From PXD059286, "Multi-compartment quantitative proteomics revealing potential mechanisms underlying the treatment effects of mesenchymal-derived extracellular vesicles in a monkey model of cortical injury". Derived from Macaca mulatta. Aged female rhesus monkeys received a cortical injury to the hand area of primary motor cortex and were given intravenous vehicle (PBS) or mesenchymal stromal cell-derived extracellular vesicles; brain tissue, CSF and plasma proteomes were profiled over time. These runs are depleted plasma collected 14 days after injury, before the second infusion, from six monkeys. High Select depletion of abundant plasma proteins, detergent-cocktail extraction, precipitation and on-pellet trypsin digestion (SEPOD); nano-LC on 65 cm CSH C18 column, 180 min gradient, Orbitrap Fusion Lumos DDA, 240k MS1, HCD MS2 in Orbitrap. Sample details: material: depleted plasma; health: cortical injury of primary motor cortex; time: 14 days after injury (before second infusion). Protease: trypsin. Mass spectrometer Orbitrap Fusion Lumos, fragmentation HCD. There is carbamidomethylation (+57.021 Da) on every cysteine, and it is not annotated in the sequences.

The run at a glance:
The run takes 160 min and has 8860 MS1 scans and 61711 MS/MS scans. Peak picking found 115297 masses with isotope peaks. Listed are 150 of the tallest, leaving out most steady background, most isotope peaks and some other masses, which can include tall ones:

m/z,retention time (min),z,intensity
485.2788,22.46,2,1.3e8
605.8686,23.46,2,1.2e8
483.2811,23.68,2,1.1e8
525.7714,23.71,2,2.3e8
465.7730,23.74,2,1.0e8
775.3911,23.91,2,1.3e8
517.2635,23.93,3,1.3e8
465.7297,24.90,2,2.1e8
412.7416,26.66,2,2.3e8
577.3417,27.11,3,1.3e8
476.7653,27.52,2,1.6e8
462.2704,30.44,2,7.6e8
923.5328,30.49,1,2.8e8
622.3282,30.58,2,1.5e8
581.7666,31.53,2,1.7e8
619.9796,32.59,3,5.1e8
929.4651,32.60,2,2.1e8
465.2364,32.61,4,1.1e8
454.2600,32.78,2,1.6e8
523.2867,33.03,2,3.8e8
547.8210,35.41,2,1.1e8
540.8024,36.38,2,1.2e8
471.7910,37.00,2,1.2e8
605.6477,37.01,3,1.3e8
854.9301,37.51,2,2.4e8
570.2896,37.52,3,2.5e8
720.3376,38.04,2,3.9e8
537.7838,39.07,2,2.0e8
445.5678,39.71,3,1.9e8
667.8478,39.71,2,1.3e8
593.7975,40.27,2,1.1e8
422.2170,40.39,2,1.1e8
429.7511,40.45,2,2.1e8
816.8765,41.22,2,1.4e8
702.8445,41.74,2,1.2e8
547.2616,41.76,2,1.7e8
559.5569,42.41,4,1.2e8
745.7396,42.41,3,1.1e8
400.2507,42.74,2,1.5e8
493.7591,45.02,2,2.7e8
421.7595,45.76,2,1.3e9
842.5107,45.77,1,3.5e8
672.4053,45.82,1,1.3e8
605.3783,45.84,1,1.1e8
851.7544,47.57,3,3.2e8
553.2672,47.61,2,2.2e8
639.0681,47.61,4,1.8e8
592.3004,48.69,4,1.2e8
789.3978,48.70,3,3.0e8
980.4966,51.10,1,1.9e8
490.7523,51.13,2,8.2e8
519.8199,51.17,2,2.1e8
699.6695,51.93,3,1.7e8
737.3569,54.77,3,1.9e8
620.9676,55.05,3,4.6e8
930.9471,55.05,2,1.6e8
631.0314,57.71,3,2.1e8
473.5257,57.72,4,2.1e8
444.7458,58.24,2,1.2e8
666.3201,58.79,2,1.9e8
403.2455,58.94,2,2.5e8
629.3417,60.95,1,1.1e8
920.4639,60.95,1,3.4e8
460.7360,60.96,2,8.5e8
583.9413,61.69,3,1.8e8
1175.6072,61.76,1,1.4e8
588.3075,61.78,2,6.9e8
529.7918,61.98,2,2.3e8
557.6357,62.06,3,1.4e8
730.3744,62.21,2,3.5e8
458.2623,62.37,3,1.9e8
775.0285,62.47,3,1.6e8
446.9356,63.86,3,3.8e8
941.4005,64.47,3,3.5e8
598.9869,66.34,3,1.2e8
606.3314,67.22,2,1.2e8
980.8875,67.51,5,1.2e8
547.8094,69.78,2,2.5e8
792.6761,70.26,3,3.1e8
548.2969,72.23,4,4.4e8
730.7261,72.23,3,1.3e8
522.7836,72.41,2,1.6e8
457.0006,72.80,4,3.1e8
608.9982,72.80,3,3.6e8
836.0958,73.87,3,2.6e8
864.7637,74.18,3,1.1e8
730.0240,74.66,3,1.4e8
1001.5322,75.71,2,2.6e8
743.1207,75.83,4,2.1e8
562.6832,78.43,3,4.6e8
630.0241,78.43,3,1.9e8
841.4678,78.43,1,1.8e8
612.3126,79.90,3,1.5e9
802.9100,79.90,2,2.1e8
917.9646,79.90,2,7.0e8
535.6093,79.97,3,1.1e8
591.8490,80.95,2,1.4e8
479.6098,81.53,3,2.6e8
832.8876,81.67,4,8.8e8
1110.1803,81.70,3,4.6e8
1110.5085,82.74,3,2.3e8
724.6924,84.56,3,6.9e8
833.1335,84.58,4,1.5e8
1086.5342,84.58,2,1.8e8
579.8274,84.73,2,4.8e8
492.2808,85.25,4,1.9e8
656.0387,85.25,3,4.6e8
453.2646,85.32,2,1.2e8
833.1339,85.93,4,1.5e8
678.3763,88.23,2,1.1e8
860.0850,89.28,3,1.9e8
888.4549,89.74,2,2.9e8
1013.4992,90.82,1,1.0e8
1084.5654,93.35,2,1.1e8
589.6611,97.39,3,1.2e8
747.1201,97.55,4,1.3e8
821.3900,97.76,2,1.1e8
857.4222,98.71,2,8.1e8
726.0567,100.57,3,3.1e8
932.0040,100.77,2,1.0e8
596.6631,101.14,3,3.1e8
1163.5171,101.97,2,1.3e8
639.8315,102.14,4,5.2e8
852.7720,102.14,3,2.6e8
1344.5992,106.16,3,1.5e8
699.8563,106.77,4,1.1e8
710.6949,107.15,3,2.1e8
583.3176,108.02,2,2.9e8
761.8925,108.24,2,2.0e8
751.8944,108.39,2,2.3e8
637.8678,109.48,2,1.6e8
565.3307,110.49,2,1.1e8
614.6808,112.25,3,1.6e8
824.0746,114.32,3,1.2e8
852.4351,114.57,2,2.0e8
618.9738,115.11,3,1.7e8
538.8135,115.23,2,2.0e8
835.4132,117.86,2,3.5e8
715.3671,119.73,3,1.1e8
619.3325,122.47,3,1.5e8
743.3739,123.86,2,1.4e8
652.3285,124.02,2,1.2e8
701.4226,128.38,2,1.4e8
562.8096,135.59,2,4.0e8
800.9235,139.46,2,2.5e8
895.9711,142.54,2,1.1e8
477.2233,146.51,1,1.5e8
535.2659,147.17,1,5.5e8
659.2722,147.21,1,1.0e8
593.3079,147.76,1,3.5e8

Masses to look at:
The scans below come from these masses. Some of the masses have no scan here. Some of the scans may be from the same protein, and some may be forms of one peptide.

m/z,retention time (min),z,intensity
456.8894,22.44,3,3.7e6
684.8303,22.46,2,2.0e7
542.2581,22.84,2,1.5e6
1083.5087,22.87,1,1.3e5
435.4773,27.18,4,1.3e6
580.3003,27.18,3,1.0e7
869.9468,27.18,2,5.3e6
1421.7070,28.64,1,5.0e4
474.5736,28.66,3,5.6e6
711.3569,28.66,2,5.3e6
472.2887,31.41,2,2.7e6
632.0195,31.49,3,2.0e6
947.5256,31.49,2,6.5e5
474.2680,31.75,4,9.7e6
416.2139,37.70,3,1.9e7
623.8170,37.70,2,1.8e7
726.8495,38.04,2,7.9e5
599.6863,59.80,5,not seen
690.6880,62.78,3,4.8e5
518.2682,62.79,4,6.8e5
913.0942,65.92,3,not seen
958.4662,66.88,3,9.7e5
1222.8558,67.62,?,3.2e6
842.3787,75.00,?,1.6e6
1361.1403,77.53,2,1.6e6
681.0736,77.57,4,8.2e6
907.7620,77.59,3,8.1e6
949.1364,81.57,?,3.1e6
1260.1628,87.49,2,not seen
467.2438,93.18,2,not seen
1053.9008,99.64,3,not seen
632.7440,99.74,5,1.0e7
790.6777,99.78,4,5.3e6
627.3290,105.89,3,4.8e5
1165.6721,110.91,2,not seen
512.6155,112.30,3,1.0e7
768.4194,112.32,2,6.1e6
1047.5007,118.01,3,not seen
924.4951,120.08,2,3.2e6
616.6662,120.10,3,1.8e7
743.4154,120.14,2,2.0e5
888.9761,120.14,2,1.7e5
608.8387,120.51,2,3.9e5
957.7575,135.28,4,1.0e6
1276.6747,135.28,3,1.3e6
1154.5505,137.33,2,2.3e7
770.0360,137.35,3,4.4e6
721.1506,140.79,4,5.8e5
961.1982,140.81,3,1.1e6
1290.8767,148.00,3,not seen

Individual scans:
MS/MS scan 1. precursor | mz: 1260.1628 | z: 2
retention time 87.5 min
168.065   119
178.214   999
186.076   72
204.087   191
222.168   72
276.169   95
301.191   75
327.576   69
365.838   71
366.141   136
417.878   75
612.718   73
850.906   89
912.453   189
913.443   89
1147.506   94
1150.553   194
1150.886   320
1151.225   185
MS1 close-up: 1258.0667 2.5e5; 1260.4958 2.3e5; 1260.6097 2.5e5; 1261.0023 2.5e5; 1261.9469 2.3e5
Putative peptide: unidentified

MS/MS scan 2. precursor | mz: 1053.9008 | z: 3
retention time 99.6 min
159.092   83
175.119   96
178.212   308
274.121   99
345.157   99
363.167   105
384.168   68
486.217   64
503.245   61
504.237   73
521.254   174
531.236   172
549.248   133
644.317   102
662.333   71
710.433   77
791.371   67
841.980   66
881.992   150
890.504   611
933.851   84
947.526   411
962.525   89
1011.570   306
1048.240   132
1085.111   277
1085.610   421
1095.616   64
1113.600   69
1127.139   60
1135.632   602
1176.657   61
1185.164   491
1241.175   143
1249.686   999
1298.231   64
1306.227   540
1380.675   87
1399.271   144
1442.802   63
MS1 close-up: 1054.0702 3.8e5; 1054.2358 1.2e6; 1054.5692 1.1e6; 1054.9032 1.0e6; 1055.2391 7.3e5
Putative peptide: AGFSWIEVTFKNPPVRVHASPEHVVVTR
Certainty: 0.90
What each peak is: {"y22++": 1249.686, "y16++": 890.504, "y20++": 1135.632, "y23++": 1306.227, "y21++": 1185.164, "y19++ iso1": 1085.610, "y17++": 947.526, "y18++": 1011.570, "y19++": 1085.111, "a5": 521.254, "b5-H2O": 531.236, "y16-NH3++": 881.992, "y24++": 1399.271, "y22-NH3++": 1241.175, "b5": 549.248, "p-NH3+++": 1048.240, "b4": 363.167, "b6-H2O": 644.317, "int SW": 274.121, "b4-H2O": 345.157, "y1": 175.119, "W immonium": 159.092, "y6": 710.433, "b6": 662.333, "b7": 791.371, "y15++": 841.980, "y25++": 1442.802, "y21-NH3++": 1176.657}

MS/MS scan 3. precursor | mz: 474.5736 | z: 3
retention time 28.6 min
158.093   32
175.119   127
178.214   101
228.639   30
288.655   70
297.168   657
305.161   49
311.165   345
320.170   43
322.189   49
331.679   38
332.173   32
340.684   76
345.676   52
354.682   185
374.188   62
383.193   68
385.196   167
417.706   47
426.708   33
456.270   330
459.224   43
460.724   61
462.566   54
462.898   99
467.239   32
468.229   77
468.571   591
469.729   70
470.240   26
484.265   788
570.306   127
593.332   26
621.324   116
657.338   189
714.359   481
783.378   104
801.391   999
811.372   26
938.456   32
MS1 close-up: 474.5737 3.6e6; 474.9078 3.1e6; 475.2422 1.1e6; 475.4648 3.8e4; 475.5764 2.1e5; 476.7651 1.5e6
Putative peptide: NRNVHSGSTFFR
Certainty: 0.99
What each peak is: {"y7": 801.391, "b4": 484.265, "p-H2O+++": 468.571, "y6": 714.359, "b5++": 311.165, "a4": 456.270, "y5": 657.338, "b6++": 354.682, "b3": 385.196, "y1": 175.119, "y4": 570.306, "b5": 621.324, "y7-H2O": 783.378, "b9-H2O++": 468.229, "y8++": 469.729, "b7++": 383.193, "b7-H2O++": 374.188, "y8-H2O++": 460.724, "b6-H2O++": 345.676, "y2-NH3": 305.161, "y2": 322.189, "b8-H2O++": 417.706, "y5-H2O++": 320.170, "b8++": 426.708, "y8": 938.456, "y1-NH3": 158.093, "b4-NH3": 467.239, "a5": 593.332}

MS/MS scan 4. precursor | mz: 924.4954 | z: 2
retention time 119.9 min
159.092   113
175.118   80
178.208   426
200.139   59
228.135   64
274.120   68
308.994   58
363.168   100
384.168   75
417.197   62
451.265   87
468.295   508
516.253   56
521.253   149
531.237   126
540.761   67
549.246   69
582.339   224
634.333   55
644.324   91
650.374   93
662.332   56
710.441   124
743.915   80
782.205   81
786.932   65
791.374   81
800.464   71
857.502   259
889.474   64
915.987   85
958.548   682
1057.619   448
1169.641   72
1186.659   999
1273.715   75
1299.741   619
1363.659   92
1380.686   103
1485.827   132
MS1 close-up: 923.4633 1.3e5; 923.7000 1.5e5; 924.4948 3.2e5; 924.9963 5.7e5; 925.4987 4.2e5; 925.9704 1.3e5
Relative to scan 2, the neutral mass is about 1311.70 Da lighter. Shared peaks include that scan's b4, b5, b6, b7 and y1. Moved by the same mass, divided by the ion's charge: that scan's y23++ to 650.374 (y11++ here), y25++ to 786.932 (y13++ here).
Putative peptide: AGFSWIEVTFKNPPVR
Certainty: 0.99
What each peak is: {"y10": 1186.659, "y8": 958.548, "y11": 1299.741, "y4": 468.295, "y9": 1057.619, "y7": 857.502, "y5": 582.339, "a5": 521.253, "y12": 1485.827, "b5-H2O": 531.237, "W immonium": 159.092, "b12": 1380.686, "b4": 363.168, "y11++": 650.374, "b12-NH3": 1363.659, "b6-H2O": 644.324, "y4-NH3": 451.265, "p-NH3++": 915.987, "b7": 791.374, "y1": 175.118, "y10-NH3": 1169.641, "b5": 549.246, "int SW": 274.120, "y13++": 786.932, "b6": 662.332, "a6": 634.333}

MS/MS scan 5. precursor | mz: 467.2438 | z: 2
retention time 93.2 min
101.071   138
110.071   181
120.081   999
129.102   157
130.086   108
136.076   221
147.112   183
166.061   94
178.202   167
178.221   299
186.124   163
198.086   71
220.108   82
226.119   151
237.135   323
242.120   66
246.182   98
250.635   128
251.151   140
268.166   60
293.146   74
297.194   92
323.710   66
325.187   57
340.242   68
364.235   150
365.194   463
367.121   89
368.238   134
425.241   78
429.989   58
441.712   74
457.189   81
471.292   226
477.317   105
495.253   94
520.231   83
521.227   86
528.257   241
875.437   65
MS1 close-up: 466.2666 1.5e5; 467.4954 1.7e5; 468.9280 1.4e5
Putative peptide: not identified

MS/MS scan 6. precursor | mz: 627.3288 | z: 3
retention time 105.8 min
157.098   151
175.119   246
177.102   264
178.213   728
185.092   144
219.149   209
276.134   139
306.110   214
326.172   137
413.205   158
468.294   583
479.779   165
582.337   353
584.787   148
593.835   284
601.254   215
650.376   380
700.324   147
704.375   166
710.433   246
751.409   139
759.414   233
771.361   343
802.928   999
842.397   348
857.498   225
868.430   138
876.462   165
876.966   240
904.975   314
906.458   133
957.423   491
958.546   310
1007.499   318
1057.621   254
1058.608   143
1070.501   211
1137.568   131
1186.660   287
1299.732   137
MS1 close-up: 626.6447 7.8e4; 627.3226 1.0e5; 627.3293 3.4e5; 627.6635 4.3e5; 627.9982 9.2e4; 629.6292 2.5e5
Against scan 4, this peptide measures about 31.99 Da heavier. The peaks in common include scan 4's y1, y4, y5, y7, y8, y9, y10 and y11++. Moved by the same mass, divided by the ion's charge: scan 4's y13++ to 802.928.
Putative peptide: AGFSW[Dioxidation]IEVTFKNPPVR
Certainty: 0.90
What each peak is: {"y13++": 802.928, "y4": 468.294, "y11++": 650.376, "y5": 582.337, "y15++": 904.975, "y8": 958.546, "y10": 1186.660, "y10++": 593.835, "y9": 1057.621, "y1": 175.119, "y6": 710.433, "y14++ iso1": 876.966, "y12++": 759.414, "y7": 857.498, "int SW[Dioxidation]": 306.110, "y8++": 479.779, "y14++": 876.462, "b3": 276.134}

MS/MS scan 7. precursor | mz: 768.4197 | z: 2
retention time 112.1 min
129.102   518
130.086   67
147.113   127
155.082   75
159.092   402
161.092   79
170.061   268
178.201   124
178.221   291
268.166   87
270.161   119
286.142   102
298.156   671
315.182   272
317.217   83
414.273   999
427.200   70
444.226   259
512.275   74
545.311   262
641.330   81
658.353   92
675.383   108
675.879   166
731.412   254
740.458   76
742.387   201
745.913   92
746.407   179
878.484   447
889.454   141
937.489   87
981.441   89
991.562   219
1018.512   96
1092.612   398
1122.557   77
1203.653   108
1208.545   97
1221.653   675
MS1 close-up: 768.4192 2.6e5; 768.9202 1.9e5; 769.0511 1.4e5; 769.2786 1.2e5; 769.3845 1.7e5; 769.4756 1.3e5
Putative peptide: WKETLFSVMPGLK
Certainty: 0.99
What each peak is: {"y4": 414.273, "y11": 1221.653, "b2-NH3": 298.156, "y1-H2O": 129.102, "y8": 878.484, "W immonium": 159.092, "y10": 1092.612, "b2": 315.182, "y5": 545.311, "b3": 444.226, "y7": 731.412, "y9": 991.562, "y12++ iso1": 675.879, "y1": 147.113, "y12++": 675.383, "y11-H2O": 1203.653, "b5": 658.353, "int PGL": 268.166, "y3": 317.217, "b5-NH3": 641.330, "b9": 1122.557, "int PG": 155.082, "b3-NH3": 427.200, "y1-NH3": 130.086}

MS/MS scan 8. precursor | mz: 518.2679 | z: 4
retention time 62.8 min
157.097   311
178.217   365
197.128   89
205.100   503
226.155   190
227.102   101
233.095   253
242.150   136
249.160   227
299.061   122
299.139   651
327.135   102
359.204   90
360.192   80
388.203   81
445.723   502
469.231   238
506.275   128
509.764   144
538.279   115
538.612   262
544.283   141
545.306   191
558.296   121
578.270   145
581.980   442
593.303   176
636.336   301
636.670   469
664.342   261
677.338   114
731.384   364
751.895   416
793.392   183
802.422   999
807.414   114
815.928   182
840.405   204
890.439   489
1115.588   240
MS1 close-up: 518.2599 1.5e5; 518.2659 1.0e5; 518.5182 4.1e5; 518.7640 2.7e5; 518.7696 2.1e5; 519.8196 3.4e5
Putative peptide: YYLQGAKMPKPEASFSPR
Certainty: 0.99
What each peak is: {"a2": 299.139, "y8++": 445.723, "y8": 890.439, "y17+++ iso1": 636.670, "y16+++": 581.980, "y14++": 751.895, "y17+++": 636.336, "y6": 664.342, "y10": 1115.588, "b8-H2O++": 469.231, "int PK": 226.155, "y7": 793.392, "y15++": 815.928, "y5": 593.303, "y9++": 509.764, "y15+++": 544.283, "int LQ": 242.150, "y4": 506.275, "y10++": 558.296, "b7-NH3": 807.414, "b2": 327.135, "int PE": 227.102, "y3": 359.204, "int GAKM": 388.203}

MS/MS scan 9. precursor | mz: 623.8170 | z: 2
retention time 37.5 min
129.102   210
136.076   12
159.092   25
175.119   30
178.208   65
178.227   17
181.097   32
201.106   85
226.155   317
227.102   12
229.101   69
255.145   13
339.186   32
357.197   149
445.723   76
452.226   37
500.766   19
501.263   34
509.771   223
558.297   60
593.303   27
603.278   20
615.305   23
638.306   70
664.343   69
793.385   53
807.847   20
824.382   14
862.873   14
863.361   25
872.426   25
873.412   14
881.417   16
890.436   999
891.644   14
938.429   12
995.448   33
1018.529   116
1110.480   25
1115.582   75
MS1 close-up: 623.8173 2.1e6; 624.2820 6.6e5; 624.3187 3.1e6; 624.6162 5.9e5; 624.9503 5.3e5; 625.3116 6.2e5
Relative to scan 8, the neutral mass is about 823.42 Da lighter. Recurring here: that scan's y5, y6, y7, y8, y8++, y9++, y10 and y10++.
Putative peptide: MPKPEASFSPR
Certainty: 0.99
What each peak is: {"y8": 890.436, "int PK": 226.155, "y9++": 509.771, "b3": 357.197, "y9": 1018.529, "a2": 201.106, "y8++": 445.723, "y10": 1115.582, "y6": 664.343, "b2": 229.101, "y10++": 558.297, "y7": 793.385, "b3-H2O": 339.186, "y1": 175.119, "y5": 593.303, "y8-H2O": 872.426, "p-NH3++": 615.305, "y9-H2O++": 500.766, "y8-NH3": 873.412, "y2-NH3": 255.145, "int PE": 227.102}
Further peaks fit a co-eluting peptide: KQCSKEDGGGWWYNR (3+, m/z 624.28): y3 452.226, y4 638.306, y5 824.382, y7 938.429, y8 995.448, y9 1110.480

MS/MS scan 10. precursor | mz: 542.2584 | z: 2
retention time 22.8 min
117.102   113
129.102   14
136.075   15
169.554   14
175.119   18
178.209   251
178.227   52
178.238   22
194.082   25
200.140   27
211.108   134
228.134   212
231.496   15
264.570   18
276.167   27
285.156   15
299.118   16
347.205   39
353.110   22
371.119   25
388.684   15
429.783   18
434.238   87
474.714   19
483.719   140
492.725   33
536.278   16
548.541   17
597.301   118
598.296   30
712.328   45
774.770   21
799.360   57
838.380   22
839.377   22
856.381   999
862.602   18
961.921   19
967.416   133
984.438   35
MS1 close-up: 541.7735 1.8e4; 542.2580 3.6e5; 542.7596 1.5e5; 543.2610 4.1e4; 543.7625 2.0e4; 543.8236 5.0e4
Putative peptide: VQGSDYSATR
Certainty: 0.99
What each peak is: {"y8": 856.381, "b2": 228.134, "y9-H2O++": 483.719, "b2-NH3": 211.108, "y9-NH3": 967.416, "y5": 597.301, "y4": 434.238, "y7": 799.360, "y6": 712.328, "y3": 347.205, "y9": 984.438, "y9++": 492.725, "y2": 276.167, "a2": 200.140, "y1": 175.119, "b3": 285.156, "Y immonium": 136.075}

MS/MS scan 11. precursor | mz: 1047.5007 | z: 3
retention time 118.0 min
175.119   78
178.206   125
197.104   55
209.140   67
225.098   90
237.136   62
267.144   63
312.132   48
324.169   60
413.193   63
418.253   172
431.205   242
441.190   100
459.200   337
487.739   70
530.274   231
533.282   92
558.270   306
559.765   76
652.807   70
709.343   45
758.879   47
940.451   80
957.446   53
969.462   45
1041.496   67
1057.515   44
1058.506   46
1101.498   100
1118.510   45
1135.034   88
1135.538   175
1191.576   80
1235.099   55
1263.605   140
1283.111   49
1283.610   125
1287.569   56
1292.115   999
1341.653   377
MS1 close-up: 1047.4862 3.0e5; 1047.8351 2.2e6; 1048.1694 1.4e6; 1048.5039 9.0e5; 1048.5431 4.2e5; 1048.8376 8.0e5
Putative peptide: FSSHVGGSLGQFYQEVLWGSPAASDDSRR
Certainty: 0.99
What each peak is: {"y24++": 1292.115, "y25++": 1341.653, "b4": 459.200, "b5": 558.270, "a4": 431.205, "a5": 530.274, "y20++ iso1": 1135.538, "y3": 418.253, "y23++": 1263.605, "y24-NH3++": 1283.610, "b4-H2O": 441.190, "y11-NH3": 1101.498, "y4": 533.282, "int SH": 225.098, "y20++": 1135.034, "y21++": 1191.576, "y26+++": 940.451, "y1": 175.119, "y11++": 559.765, "y12++": 652.807, "y9++": 487.739, "int HV-CO": 209.140, "p-H2O+++": 1041.496, "y4++": 267.144, "int HV": 237.136, "int SHV": 324.169, "y12-NH3": 1287.569, "int SH-CO": 197.104, "y22++": 1235.099, "y9-NH3": 957.446, "y24-H2O++": 1283.111, "int SSH": 312.132, "y14++": 758.879, "y11": 1118.510, "y27+++": 969.462, "y13++": 709.343, "b11": 1057.515}

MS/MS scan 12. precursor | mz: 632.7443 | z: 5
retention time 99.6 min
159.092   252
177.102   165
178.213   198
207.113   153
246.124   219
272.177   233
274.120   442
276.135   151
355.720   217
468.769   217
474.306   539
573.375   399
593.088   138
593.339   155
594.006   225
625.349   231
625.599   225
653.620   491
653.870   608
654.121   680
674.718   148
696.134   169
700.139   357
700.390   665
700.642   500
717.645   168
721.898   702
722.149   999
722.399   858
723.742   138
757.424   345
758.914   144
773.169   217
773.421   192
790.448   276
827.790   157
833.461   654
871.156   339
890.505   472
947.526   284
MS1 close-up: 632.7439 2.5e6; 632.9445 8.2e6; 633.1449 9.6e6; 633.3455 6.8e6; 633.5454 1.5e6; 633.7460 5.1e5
Putative peptide: AGFSWIEVTFKNPPVRVHASPEHVVVTR
Certainty: 0.90
What each peak is: {"y22+++": 833.461, "y4": 474.306, "y16++": 890.505, "y5": 573.375, "y20+++": 757.424, "y23+++": 871.156, "y17++": 947.526, "y21+++": 790.448, "W immonium": 159.092, "y16+++": 594.006, "y6++": 355.720, "y8++": 468.769, "b3": 276.135, "y18+++": 674.718, "y19+++": 723.742}

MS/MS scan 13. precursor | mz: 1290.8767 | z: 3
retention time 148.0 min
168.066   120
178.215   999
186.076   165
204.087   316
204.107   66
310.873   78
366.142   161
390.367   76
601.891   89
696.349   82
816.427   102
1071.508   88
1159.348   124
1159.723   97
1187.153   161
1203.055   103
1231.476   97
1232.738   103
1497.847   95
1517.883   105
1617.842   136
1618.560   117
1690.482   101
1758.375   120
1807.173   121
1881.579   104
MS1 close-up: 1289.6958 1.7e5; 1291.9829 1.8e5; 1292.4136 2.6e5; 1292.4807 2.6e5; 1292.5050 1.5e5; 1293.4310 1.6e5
Putative peptide: unassigned

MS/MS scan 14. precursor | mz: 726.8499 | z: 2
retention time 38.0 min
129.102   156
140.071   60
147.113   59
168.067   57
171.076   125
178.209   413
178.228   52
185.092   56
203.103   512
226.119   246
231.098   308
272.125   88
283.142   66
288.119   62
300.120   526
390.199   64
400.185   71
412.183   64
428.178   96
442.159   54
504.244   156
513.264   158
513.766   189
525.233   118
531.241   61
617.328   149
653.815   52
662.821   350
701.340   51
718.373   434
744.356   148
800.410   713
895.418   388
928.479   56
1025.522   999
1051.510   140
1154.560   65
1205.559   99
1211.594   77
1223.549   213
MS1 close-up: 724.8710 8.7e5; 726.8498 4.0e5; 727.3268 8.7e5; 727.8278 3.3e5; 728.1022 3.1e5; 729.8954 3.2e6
Putative peptide: GAP[Oxidation]GEPQPCLTGPR
Certainty: 0.40
Other contenders: other 0.60
What each peak is: {"y9": 1025.522, "y7": 800.410, "int P[Oxidation]GE": 300.120, "y12++": 662.821, "y9++ iso1": 513.766, "y9++": 513.264, "b6": 525.233, "b5": 428.178, "y11": 1211.594, "a5": 400.185, "y10": 1154.560, "int GEPQ": 412.183, "y8": 928.479, "y12-H2O++": 653.815}

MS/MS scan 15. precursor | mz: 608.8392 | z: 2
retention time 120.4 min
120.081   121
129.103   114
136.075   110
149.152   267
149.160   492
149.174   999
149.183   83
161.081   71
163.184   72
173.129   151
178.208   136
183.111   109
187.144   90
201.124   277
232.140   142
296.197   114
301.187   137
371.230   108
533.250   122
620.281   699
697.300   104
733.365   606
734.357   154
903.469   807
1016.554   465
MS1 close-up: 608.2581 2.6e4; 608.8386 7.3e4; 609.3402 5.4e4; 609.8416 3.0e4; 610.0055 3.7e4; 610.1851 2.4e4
Putative peptide: VTIGLLSWDGR
Certainty: 0.99
What each peak is: {"y8": 903.469, "y5": 620.281, "y6": 733.365, "y9": 1016.554, "b2": 201.124, "a2": 173.129, "y2": 232.140, "y4": 533.250, "b3-H2O": 296.197, "b2-H2O": 183.111, "b4": 371.230}

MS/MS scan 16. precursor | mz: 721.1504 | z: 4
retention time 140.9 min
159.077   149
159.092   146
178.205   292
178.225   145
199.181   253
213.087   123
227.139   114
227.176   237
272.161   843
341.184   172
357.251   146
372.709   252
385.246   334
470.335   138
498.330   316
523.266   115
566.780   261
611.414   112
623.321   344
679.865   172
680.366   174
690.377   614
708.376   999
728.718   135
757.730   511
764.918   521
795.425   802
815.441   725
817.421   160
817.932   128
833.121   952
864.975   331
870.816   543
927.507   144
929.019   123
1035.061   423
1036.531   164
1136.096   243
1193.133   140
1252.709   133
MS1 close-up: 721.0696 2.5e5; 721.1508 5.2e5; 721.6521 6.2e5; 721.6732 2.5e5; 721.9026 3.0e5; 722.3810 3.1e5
Putative peptide: TGLLLLSDPDKVTIGLLSWDGRGEGLR
Certainty: 0.99
What each peak is: {"y13++": 708.376, "y23+++": 833.121, "b3": 272.161, "y22+++": 795.425, "y15++": 815.441, "y19+++": 690.377, "y24+++": 870.816, "y14++": 764.918, "y21+++": 757.730, "y19++": 1035.061, "y11++": 623.321, "b4": 385.246, "y16++": 864.975, "b5": 498.330, "y10++": 566.780, "int LL-CO": 199.181, "y7++": 372.709, "y21++": 1136.096, "int LL": 227.176, "y12++ iso1": 680.366, "int PDK": 341.184, "y12++": 679.865, "b2": 159.077, "a4": 357.251, "W immonium": 159.092, "a5": 470.335, "y20+++": 728.718, "b12": 1252.709, "int DP": 213.087, "y17++": 929.019, "y9++": 523.266, "b6": 611.414}

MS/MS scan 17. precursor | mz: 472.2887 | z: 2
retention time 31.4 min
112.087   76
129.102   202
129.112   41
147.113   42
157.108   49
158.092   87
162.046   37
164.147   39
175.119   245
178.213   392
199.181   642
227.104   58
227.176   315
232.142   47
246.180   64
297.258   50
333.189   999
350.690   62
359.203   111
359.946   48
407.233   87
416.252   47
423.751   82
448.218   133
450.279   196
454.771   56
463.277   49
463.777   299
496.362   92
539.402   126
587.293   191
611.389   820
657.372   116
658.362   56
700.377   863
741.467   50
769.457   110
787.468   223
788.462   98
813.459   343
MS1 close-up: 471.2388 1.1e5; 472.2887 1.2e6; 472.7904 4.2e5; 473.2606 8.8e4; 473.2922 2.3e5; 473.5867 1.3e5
Putative peptide: LLLRDTGR
Certainty: 0.99
What each peak is: {"y3": 333.189, "y6-NH3": 700.377, "b5": 611.389, "a2": 199.181, "y7-NH3": 813.459, "b2": 227.176, "p-NH3++": 463.777, "y1": 175.119, "y5-NH3": 587.293, "y4": 448.218, "y6++": 359.203, "b7": 769.457, "b4": 496.362, "y1-NH3": 158.092, "y7-NH3++": 407.233, "R-NH3 immonium": 112.087, "y6-NH3++": 350.690, "a7": 741.467, "p-H2O++": 463.277, "y1-H2O": 157.108, "y2": 232.142}

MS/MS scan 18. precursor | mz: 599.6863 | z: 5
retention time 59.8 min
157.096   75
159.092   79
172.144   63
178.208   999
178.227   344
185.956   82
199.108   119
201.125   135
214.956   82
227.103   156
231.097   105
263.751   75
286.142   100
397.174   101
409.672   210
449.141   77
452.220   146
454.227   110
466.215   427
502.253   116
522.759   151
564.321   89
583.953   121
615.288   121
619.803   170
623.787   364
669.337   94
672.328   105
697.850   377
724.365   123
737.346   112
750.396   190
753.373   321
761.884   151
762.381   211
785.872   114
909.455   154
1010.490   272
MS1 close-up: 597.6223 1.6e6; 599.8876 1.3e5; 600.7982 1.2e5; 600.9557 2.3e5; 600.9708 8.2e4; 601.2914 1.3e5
Putative peptide: HHQGPM[Oxidation]NLLSDPEQGVEVTGQYEREK
Certainty: 0.90
What each peak is: {"b8++": 466.215, "y12++": 697.850, "b11++": 623.787, "y13-NH3++": 753.373, "y8": 1010.490, "y13++ iso1": 762.381, "b7++": 409.672, "y10++": 619.803, "int PE": 227.103, "y7": 909.455, "y13++": 761.884, "b9++": 522.759, "int LS": 201.125, "y5": 724.365, "int PE-CO": 199.108, "int GVE": 286.142, "y11++": 669.337, "int GV": 157.096}

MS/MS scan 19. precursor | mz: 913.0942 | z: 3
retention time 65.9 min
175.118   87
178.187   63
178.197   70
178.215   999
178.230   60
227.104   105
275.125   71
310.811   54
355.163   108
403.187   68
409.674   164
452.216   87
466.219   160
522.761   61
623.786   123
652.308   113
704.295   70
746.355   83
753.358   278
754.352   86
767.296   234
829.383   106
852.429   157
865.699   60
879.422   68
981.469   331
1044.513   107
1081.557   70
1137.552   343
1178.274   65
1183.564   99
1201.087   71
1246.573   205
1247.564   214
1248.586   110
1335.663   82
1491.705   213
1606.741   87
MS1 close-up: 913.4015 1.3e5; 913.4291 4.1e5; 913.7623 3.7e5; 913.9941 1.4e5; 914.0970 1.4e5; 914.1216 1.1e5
Relative to scan 18, the neutral mass is about 257.13 Da lighter. Shared peaks include that scan's b7++, b8++, b9++ and b11++. Shifted by that mass: that scan's y7 to 652.308 (y5 here), y8 to 753.358 (y6 here).
Putative peptide: HHQGPM[Oxidation]NLLSDPEQGVEVTGQYER
Certainty: 0.99
What each peak is: {"y10": 1137.552, "y8": 981.469, "y6": 753.358, "y13": 1491.705, "b11": 1246.573, "b7++": 409.674, "b8++": 466.219, "y7": 852.429, "b11++": 623.786, "y5": 652.308, "y11-NH3": 1248.586, "int PEQ": 355.163, "b9": 1044.513, "b15++": 829.383, "int PE": 227.104, "y14": 1606.741, "y1": 175.118, "y13++": 746.355, "b2": 275.125, "b6": 704.295, "b3": 403.187, "b9++": 522.761}

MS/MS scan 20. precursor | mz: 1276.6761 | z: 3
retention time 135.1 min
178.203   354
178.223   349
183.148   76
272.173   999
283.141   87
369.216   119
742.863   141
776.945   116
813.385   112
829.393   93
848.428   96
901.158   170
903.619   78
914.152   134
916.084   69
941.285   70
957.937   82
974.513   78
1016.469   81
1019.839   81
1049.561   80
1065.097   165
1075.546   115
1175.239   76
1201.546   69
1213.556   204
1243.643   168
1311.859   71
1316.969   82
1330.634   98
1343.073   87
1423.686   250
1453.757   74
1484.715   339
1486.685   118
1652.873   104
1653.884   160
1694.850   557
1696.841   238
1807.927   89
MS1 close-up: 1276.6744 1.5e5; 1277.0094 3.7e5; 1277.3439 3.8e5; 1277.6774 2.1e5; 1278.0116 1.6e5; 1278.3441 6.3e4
Putative peptide: IKEATMTAQTPAPIQAPSAILPLPGQSVEQLCVDPR
Certainty: 0.90
What each peak is: {"y2": 272.173, "y15": 1694.850, "y13": 1484.715, "b12": 1243.643, "b16 iso1": 1653.884, "y13++": 742.863, "int PSAI": 369.216, "b10": 1075.546, "b16": 1652.873, "y11": 1330.634, "y16": 1807.927, "int PGQ": 283.141, "y8": 1016.469, "b9": 974.513, "b14": 1453.757}

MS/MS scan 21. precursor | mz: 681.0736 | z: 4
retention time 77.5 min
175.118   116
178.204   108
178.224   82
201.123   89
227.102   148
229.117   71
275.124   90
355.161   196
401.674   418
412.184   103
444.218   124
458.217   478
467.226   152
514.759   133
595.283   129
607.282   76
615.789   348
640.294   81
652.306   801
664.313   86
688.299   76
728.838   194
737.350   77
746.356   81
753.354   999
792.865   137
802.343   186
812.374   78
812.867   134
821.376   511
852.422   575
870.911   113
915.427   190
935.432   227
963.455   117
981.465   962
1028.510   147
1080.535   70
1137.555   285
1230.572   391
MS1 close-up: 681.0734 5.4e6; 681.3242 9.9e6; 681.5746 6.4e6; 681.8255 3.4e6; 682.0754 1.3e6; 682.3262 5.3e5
Relative to scan 19, the neutral mass is about 16.00 Da lighter. Recurring here: scan 19's b2, y1, y5, y6, y7, y8, y10 and y13++. Moved by the same mass, divided by the ion's charge: that scan's b6 to 688.299, b7++ to 401.674, b8++ to 458.217, b9 to 1028.510, b9++ to 514.759.
Putative peptide: HHQGPMNLLSDPEQGVEVTGQYER
Certainty: 0.99
What each peak is: {"y6": 753.354, "y8": 981.465, "y5": 652.306, "y7": 852.422, "b15++": 821.376, "b8++": 458.217, "b7++": 401.674, "b11": 1230.572, "b11++": 615.789, "y10": 1137.555, "b17++": 935.432, "int PEQ": 355.161, "b13++": 728.838, "b8": 915.427, "b7": 802.343, "y3": 467.226, "int PE": 227.102, "b9": 1028.510, "b14++": 792.865, "b15-NH3++": 812.867, "b9++": 514.759, "y4": 595.283, "y8-H2O": 963.455, "y1": 175.118, "b16++": 870.911, "int PEQG": 412.184, "b2": 275.124, "int LS": 201.123, "b12++": 664.313, "int PEQGVE": 640.294, "y13++": 746.356, "b15-H2O++": 812.374, "y13-H2O++": 737.350, "b6": 688.299, "int VE": 229.117, "y9": 1080.535}

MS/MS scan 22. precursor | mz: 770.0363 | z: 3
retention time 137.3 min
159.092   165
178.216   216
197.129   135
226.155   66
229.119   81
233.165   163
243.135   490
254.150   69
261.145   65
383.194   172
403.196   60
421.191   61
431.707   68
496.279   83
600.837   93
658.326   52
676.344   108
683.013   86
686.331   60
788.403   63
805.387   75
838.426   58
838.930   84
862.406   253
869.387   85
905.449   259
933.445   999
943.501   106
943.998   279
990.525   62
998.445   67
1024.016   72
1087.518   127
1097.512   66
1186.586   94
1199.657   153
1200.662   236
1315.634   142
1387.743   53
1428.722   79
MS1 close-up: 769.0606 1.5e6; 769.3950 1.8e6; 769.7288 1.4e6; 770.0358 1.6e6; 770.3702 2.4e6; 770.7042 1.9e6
Putative peptide: RLDYQEGAPGVEISCWSVEL
Certainty: 0.90
What each peak is: {"b8": 933.445, "y2-H2O": 243.135, "a8": 905.449, "b7": 862.406, "int PGVE": 383.194, "W immonium": 159.092, "b12": 1315.634, "b10": 1087.518, "b5": 676.344, "b11": 1186.586, "int PGVEI": 496.279, "int LD": 229.119, "b13": 1428.722, "b6": 805.387, "int PGV": 254.150, "b7++": 431.707, "y2": 261.145, "b6++": 403.196, "b12++": 658.326}

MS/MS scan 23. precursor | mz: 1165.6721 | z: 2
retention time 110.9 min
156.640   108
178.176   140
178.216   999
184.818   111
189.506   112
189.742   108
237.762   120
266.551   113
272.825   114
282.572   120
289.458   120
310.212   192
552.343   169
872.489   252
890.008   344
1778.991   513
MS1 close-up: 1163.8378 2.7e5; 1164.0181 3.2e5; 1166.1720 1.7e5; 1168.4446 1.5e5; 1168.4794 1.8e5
Putative peptide: IPVIEPSGPELVVKPGETVTLR
Certainty: 0.60
Other contenders: other 0.40
What each peak is: {"y17": 1778.991, "y17++": 890.008, "y8": 872.489, "b3": 310.212, "b5": 552.343}

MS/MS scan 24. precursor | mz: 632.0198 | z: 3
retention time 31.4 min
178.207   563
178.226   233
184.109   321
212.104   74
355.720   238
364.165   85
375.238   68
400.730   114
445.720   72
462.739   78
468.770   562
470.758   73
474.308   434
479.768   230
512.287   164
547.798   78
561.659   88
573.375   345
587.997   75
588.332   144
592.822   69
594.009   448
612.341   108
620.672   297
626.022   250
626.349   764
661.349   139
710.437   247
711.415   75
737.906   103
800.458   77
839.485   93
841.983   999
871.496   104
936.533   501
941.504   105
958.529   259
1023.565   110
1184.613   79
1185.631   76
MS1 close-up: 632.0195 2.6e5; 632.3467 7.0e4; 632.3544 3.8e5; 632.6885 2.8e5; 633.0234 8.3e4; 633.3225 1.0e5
Relative to scan 12, the neutral mass is about 1265.65 Da lighter. Recurring here: scan 12's y4, y5, y6++, y8++ and y16+++.
Putative peptide: NPPVRVHASPEHVVVTR
Certainty: 0.99
What each peak is: {"y15++": 841.983, "p-NH3+++": 626.349, "y8++": 468.770, "y8": 936.533, "y16+++": 594.009, "y4": 474.308, "y5": 573.375, "a2": 184.109, "b9": 958.529, "p-H2O+++": 626.022, "y6": 710.437, "y6++": 355.720, "b9++": 479.768, "y9++": 512.287, "b12++": 661.349, "b7++": 400.730, "y9": 1023.565, "b9-NH3": 941.504, "b8": 871.496, "y7": 839.485, "y15+++": 561.659, "int PEH": 364.165, "b7": 800.458, "b2": 212.104, "b9-H2O++": 470.758, "b11++": 592.822, "y3": 375.238}

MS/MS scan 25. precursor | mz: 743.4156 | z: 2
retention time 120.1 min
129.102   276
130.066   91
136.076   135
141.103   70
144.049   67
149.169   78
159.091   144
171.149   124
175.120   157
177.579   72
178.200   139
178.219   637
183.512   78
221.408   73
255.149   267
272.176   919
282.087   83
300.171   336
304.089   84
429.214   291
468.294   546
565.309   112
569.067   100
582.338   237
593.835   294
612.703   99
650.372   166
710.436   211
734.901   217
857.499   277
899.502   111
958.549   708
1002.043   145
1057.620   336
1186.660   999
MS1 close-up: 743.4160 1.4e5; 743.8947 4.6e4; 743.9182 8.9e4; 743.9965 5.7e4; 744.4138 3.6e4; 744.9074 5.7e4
Relative to scan 4, this peptide measures about 362.16 Da lighter. Shared peaks include that scan's y1, y4, y5, y7, y8, y9, y10 and y11++. Shifted by that mass: scan 4's b6 to 300.171 (b2 here), b7 to 429.214 (b3 here).
Putative peptide: WIEVTFKNPPVR
Certainty: 0.99
What each peak is: {"y10": 1186.660, "a2": 272.176, "y8": 958.549, "y4": 468.294, "y9": 1057.620, "b2": 300.171, "y10++": 593.835, "b3": 429.214, "y7": 857.499, "y5": 582.338, "p-NH3++": 734.901, "y6": 710.436, "y11++": 650.372, "y1": 175.120, "W immonium": 159.091, "y5-NH3": 565.309}

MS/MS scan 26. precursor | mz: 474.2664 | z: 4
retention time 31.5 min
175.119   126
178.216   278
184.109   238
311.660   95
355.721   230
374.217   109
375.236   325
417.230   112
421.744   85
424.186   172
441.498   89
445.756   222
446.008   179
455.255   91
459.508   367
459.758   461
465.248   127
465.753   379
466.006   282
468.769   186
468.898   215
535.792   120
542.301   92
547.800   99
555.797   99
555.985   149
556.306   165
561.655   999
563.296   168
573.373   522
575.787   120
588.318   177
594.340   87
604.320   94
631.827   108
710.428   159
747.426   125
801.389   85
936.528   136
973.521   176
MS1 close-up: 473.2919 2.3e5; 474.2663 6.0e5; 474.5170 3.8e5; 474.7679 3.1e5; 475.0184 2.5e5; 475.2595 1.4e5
Same neutral mass as scan 24, in a different charge state and at about the same time. Shared peaks include scan 24's y3, y5, y6, y6++, y8, y8++ and y15+++.
Putative peptide: NPPVRVHASPEHVVVTR
Certainty: 0.90
What each peak is: {"y15+++": 561.655, "y5": 573.373, "y8-H2O++": 459.758, "y3": 375.236, "a2": 184.109, "y6++": 355.721, "y16++++": 445.756, "y8++": 468.769, "y16++++ iso1": 446.008, "y6": 710.428, "y8": 936.528, "int EHVV": 465.248, "y1": 175.119, "y10++": 547.800}

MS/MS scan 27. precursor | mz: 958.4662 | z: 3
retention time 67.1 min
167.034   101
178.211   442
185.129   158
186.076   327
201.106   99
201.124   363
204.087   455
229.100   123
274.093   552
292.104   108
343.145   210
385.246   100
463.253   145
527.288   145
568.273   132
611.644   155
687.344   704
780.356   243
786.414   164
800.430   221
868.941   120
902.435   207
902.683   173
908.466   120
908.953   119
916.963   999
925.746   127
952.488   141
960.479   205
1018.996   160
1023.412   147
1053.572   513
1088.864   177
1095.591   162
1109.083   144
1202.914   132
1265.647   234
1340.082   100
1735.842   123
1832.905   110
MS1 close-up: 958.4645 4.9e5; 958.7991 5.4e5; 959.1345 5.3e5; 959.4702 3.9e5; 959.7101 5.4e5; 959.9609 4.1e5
Putative peptide: no confident match

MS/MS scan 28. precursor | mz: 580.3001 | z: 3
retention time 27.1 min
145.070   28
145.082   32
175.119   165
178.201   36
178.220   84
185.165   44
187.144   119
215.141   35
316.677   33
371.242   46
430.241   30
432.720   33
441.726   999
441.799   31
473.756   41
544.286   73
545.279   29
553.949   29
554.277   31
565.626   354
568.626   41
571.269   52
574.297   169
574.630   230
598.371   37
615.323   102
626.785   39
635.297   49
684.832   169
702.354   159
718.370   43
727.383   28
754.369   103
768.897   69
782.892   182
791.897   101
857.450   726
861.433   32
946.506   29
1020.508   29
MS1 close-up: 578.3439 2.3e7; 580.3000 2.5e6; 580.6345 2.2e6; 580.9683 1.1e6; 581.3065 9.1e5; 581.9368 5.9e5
Putative peptide: TLRVQGSDYSATRER
Certainty: 0.99
What each peak is: {"y7++": 441.726, "b8": 857.450, "p-NH3+++": 574.630, "b14++": 782.892, "p-H2O+++": 574.297, "y12++": 684.832, "y1": 175.119, "y6-NH3": 702.354, "a2": 187.144, "y13-NH3++": 754.369, "y5-NH3": 615.323, "y4-NH3": 544.286, "y10++": 571.269, "y11++": 635.297, "b3": 371.242, "b13++": 718.370, "y11-NH3++": 626.785, "b5": 598.371, "b2": 215.141, "y7-H2O++": 432.720, "y5++": 316.677, "b10++": 554.277, "b10-H2O++": 545.279, "b9": 1020.508}

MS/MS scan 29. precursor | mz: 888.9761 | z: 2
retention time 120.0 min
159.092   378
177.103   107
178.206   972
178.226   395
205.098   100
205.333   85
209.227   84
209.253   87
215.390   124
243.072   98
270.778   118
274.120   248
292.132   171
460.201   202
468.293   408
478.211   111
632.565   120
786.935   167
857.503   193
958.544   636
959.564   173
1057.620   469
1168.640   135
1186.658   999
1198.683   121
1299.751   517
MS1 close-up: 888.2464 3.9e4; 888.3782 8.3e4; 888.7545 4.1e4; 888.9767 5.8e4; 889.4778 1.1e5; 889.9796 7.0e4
Compared with scan 4, this peptide measures about 71.04 Da lighter. The peaks in common include that scan's y4, y7, y8, y9, y10, y11 and y13++. Moved by the same mass: that scan's b4 to 292.132 (b3 here), b5 to 478.211 (b4 here).
Putative peptide: GFSWIEVTFKNPPVR
Certainty: 0.99
What each peak is: {"y10": 1186.658, "y8": 958.544, "y11": 1299.751, "y9": 1057.620, "y4": 468.293, "W immonium": 159.092, "b3-H2O": 274.120, "b4-H2O": 460.201, "y7": 857.503, "b3": 292.132, "y13++": 786.935, "y10-H2O": 1168.640, "b4": 478.211, "a2": 177.103, "b2": 205.098}

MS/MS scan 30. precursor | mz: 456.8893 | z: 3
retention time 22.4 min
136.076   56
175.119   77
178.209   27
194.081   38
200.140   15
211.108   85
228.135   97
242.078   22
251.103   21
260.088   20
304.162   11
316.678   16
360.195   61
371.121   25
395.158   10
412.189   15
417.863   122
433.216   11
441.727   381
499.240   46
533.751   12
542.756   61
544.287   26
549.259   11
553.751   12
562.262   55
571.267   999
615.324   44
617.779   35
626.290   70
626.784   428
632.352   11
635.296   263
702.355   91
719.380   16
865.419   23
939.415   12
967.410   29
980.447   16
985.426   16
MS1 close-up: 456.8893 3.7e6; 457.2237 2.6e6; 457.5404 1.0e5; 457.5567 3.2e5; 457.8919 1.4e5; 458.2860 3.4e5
Against scan 10, the neutral mass is about 285.14 Da heavier. The peaks in common include scan 10's b2 and y1. Shifted by that mass, divided by the ion's charge: scan 10's y3 to 632.352 (y5 here), y4 to 719.380 (y6 here), y9++ to 635.296 (y11++ here).
Putative peptide: VQGSDYSATRER
Certainty: 0.99
What each peak is: {"y10++": 571.267, "y11-NH3++": 626.784, "y7++": 441.727, "y11++": 635.296, "b2": 228.135, "y6-NH3": 702.355, "b2-NH3": 211.108, "y1": 175.119, "y11-H2O++": 626.290, "y9++": 542.756, "y6++": 360.195, "Y immonium": 136.076, "y10-H2O++": 562.262, "y8++": 499.240, "y5-NH3": 615.324, "y4-NH3": 544.287, "y7-NH3": 865.419, "int GSD-H2O": 242.078, "int YS": 251.103, "int GSD": 260.088, "y6": 719.380, "y8-NH3": 980.447, "y5++": 316.678, "a2": 200.140, "y9-H2O++": 533.751, "y7-NH3++": 433.216, "y2": 304.162, "y5": 632.352}

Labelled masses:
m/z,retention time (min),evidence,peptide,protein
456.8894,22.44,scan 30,VQGSDYSATRER,ITIH4
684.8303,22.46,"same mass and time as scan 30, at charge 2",VQGSDYSATRER,ITIH4
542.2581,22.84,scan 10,VQGSDYSATR,ITIH4
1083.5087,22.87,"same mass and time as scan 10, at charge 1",VQGSDYSATR,ITIH4
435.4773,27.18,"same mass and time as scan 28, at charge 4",TLRVQGSDYSATRER,ITIH4
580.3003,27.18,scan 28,TLRVQGSDYSATRER,ITIH4
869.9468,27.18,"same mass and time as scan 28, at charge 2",TLRVQGSDYSATRER,ITIH4
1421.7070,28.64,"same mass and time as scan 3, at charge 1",NRNVHSGSTFFR,ITIH4
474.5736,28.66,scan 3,NRNVHSGSTFFR,ITIH4
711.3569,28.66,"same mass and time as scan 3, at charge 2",NRNVHSGSTFFR,ITIH4
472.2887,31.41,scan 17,LLLRDTGR,ITIH4
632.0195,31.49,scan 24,NPPVRVHASPEHVVVTR,ITIH4
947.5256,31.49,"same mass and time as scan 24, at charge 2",NPPVRVHASPEHVVVTR,ITIH4
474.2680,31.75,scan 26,NPPVRVHASPEHVVVTR,ITIH4
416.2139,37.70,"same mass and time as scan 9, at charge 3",MPKPEASFSPR,ITIH4
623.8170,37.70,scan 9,MPKPEASFSPR,ITIH4
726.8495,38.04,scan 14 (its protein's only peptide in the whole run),GAP[Oxidation]GEPQPCLTGPR (only a guess),"Ficolin 2 (F7BQZ1), if the peptide is right (rests on one peptide)"
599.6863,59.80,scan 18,HHQGPM[Oxidation]NLLSDPEQGVEVTGQYEREK,ITIH4
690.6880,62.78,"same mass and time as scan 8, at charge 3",YYLQGAKMPKPEASFSPR,ITIH4
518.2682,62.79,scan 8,YYLQGAKMPKPEASFSPR,ITIH4
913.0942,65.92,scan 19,HHQGPM[Oxidation]NLLSDPEQGVEVTGQYER,ITIH4
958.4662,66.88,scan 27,unknown,-
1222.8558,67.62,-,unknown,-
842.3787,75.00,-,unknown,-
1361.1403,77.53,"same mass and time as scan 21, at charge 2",HHQGPMNLLSDPEQGVEVTGQYER,ITIH4
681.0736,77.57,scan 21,HHQGPMNLLSDPEQGVEVTGQYER,ITIH4
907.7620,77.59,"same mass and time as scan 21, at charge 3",HHQGPMNLLSDPEQGVEVTGQYER,ITIH4
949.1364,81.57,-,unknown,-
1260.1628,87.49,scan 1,unknown,-
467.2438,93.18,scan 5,unknown,-
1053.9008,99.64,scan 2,AGFSWIEVTFKNPPVRVHASPEHVVVTR,ITIH4
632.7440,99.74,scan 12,AGFSWIEVTFKNPPVRVHASPEHVVVTR,ITIH4
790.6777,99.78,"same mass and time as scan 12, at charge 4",AGFSWIEVTFKNPPVRVHASPEHVVVTR,ITIH4
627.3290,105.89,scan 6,AGFSW[Dioxidation]IEVTFKNPPVR,ITIH4
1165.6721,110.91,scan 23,IPVIEPSGPELVVKPGETVTLR (uncertain),"Macrophage colony-stimulating factor 1 receptor (G7MVL9), if the peptide is right"
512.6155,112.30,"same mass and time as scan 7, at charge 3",WKETLFSVMPGLK,ITIH4
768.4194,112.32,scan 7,WKETLFSVMPGLK,ITIH4
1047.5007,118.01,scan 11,FSSHVGGSLGQFYQEVLWGSPAASDDSRR,ITIH4
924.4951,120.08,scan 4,AGFSWIEVTFKNPPVR,ITIH4
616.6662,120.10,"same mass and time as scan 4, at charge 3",AGFSWIEVTFKNPPVR,ITIH4
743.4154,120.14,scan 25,WIEVTFKNPPVR,ITIH4
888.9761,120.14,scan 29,GFSWIEVTFKNPPVR,ITIH4
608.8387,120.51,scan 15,VTIGLLSWDGR,ITIH4
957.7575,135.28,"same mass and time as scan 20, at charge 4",IKEATMTAQTPAPIQAPSAILPLPGQSVEQLCVDPR,ITIH4
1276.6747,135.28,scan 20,IKEATMTAQTPAPIQAPSAILPLPGQSVEQLCVDPR,ITIH4
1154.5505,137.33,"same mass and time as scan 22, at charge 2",RLDYQEGAPGVEISCWSVEL,ITIH4
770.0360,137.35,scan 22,RLDYQEGAPGVEISCWSVEL,ITIH4
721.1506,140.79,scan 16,TGLLLLSDPDKVTIGLLSWDGRGEGLR,ITIH4
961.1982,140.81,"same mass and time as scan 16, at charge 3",TGLLLLSDPDKVTIGLLSWDGRGEGLR,ITIH4
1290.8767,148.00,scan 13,unknown,-

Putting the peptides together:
- Scans 2, 3, 4, 6, 7, 8, 9, 10, 11, 12, 15, 16, 17, 18, 19, 20, 21, 22, 24, 25, 26, 28, 29 and 30: 20 peptides of Inter-alpha-trypsin inhibitor heavy chain 4 (ITIH4, F7GAF7). These scans cover residues 615-644, 712-801, 810-822 and 828-926 of its 926 residues.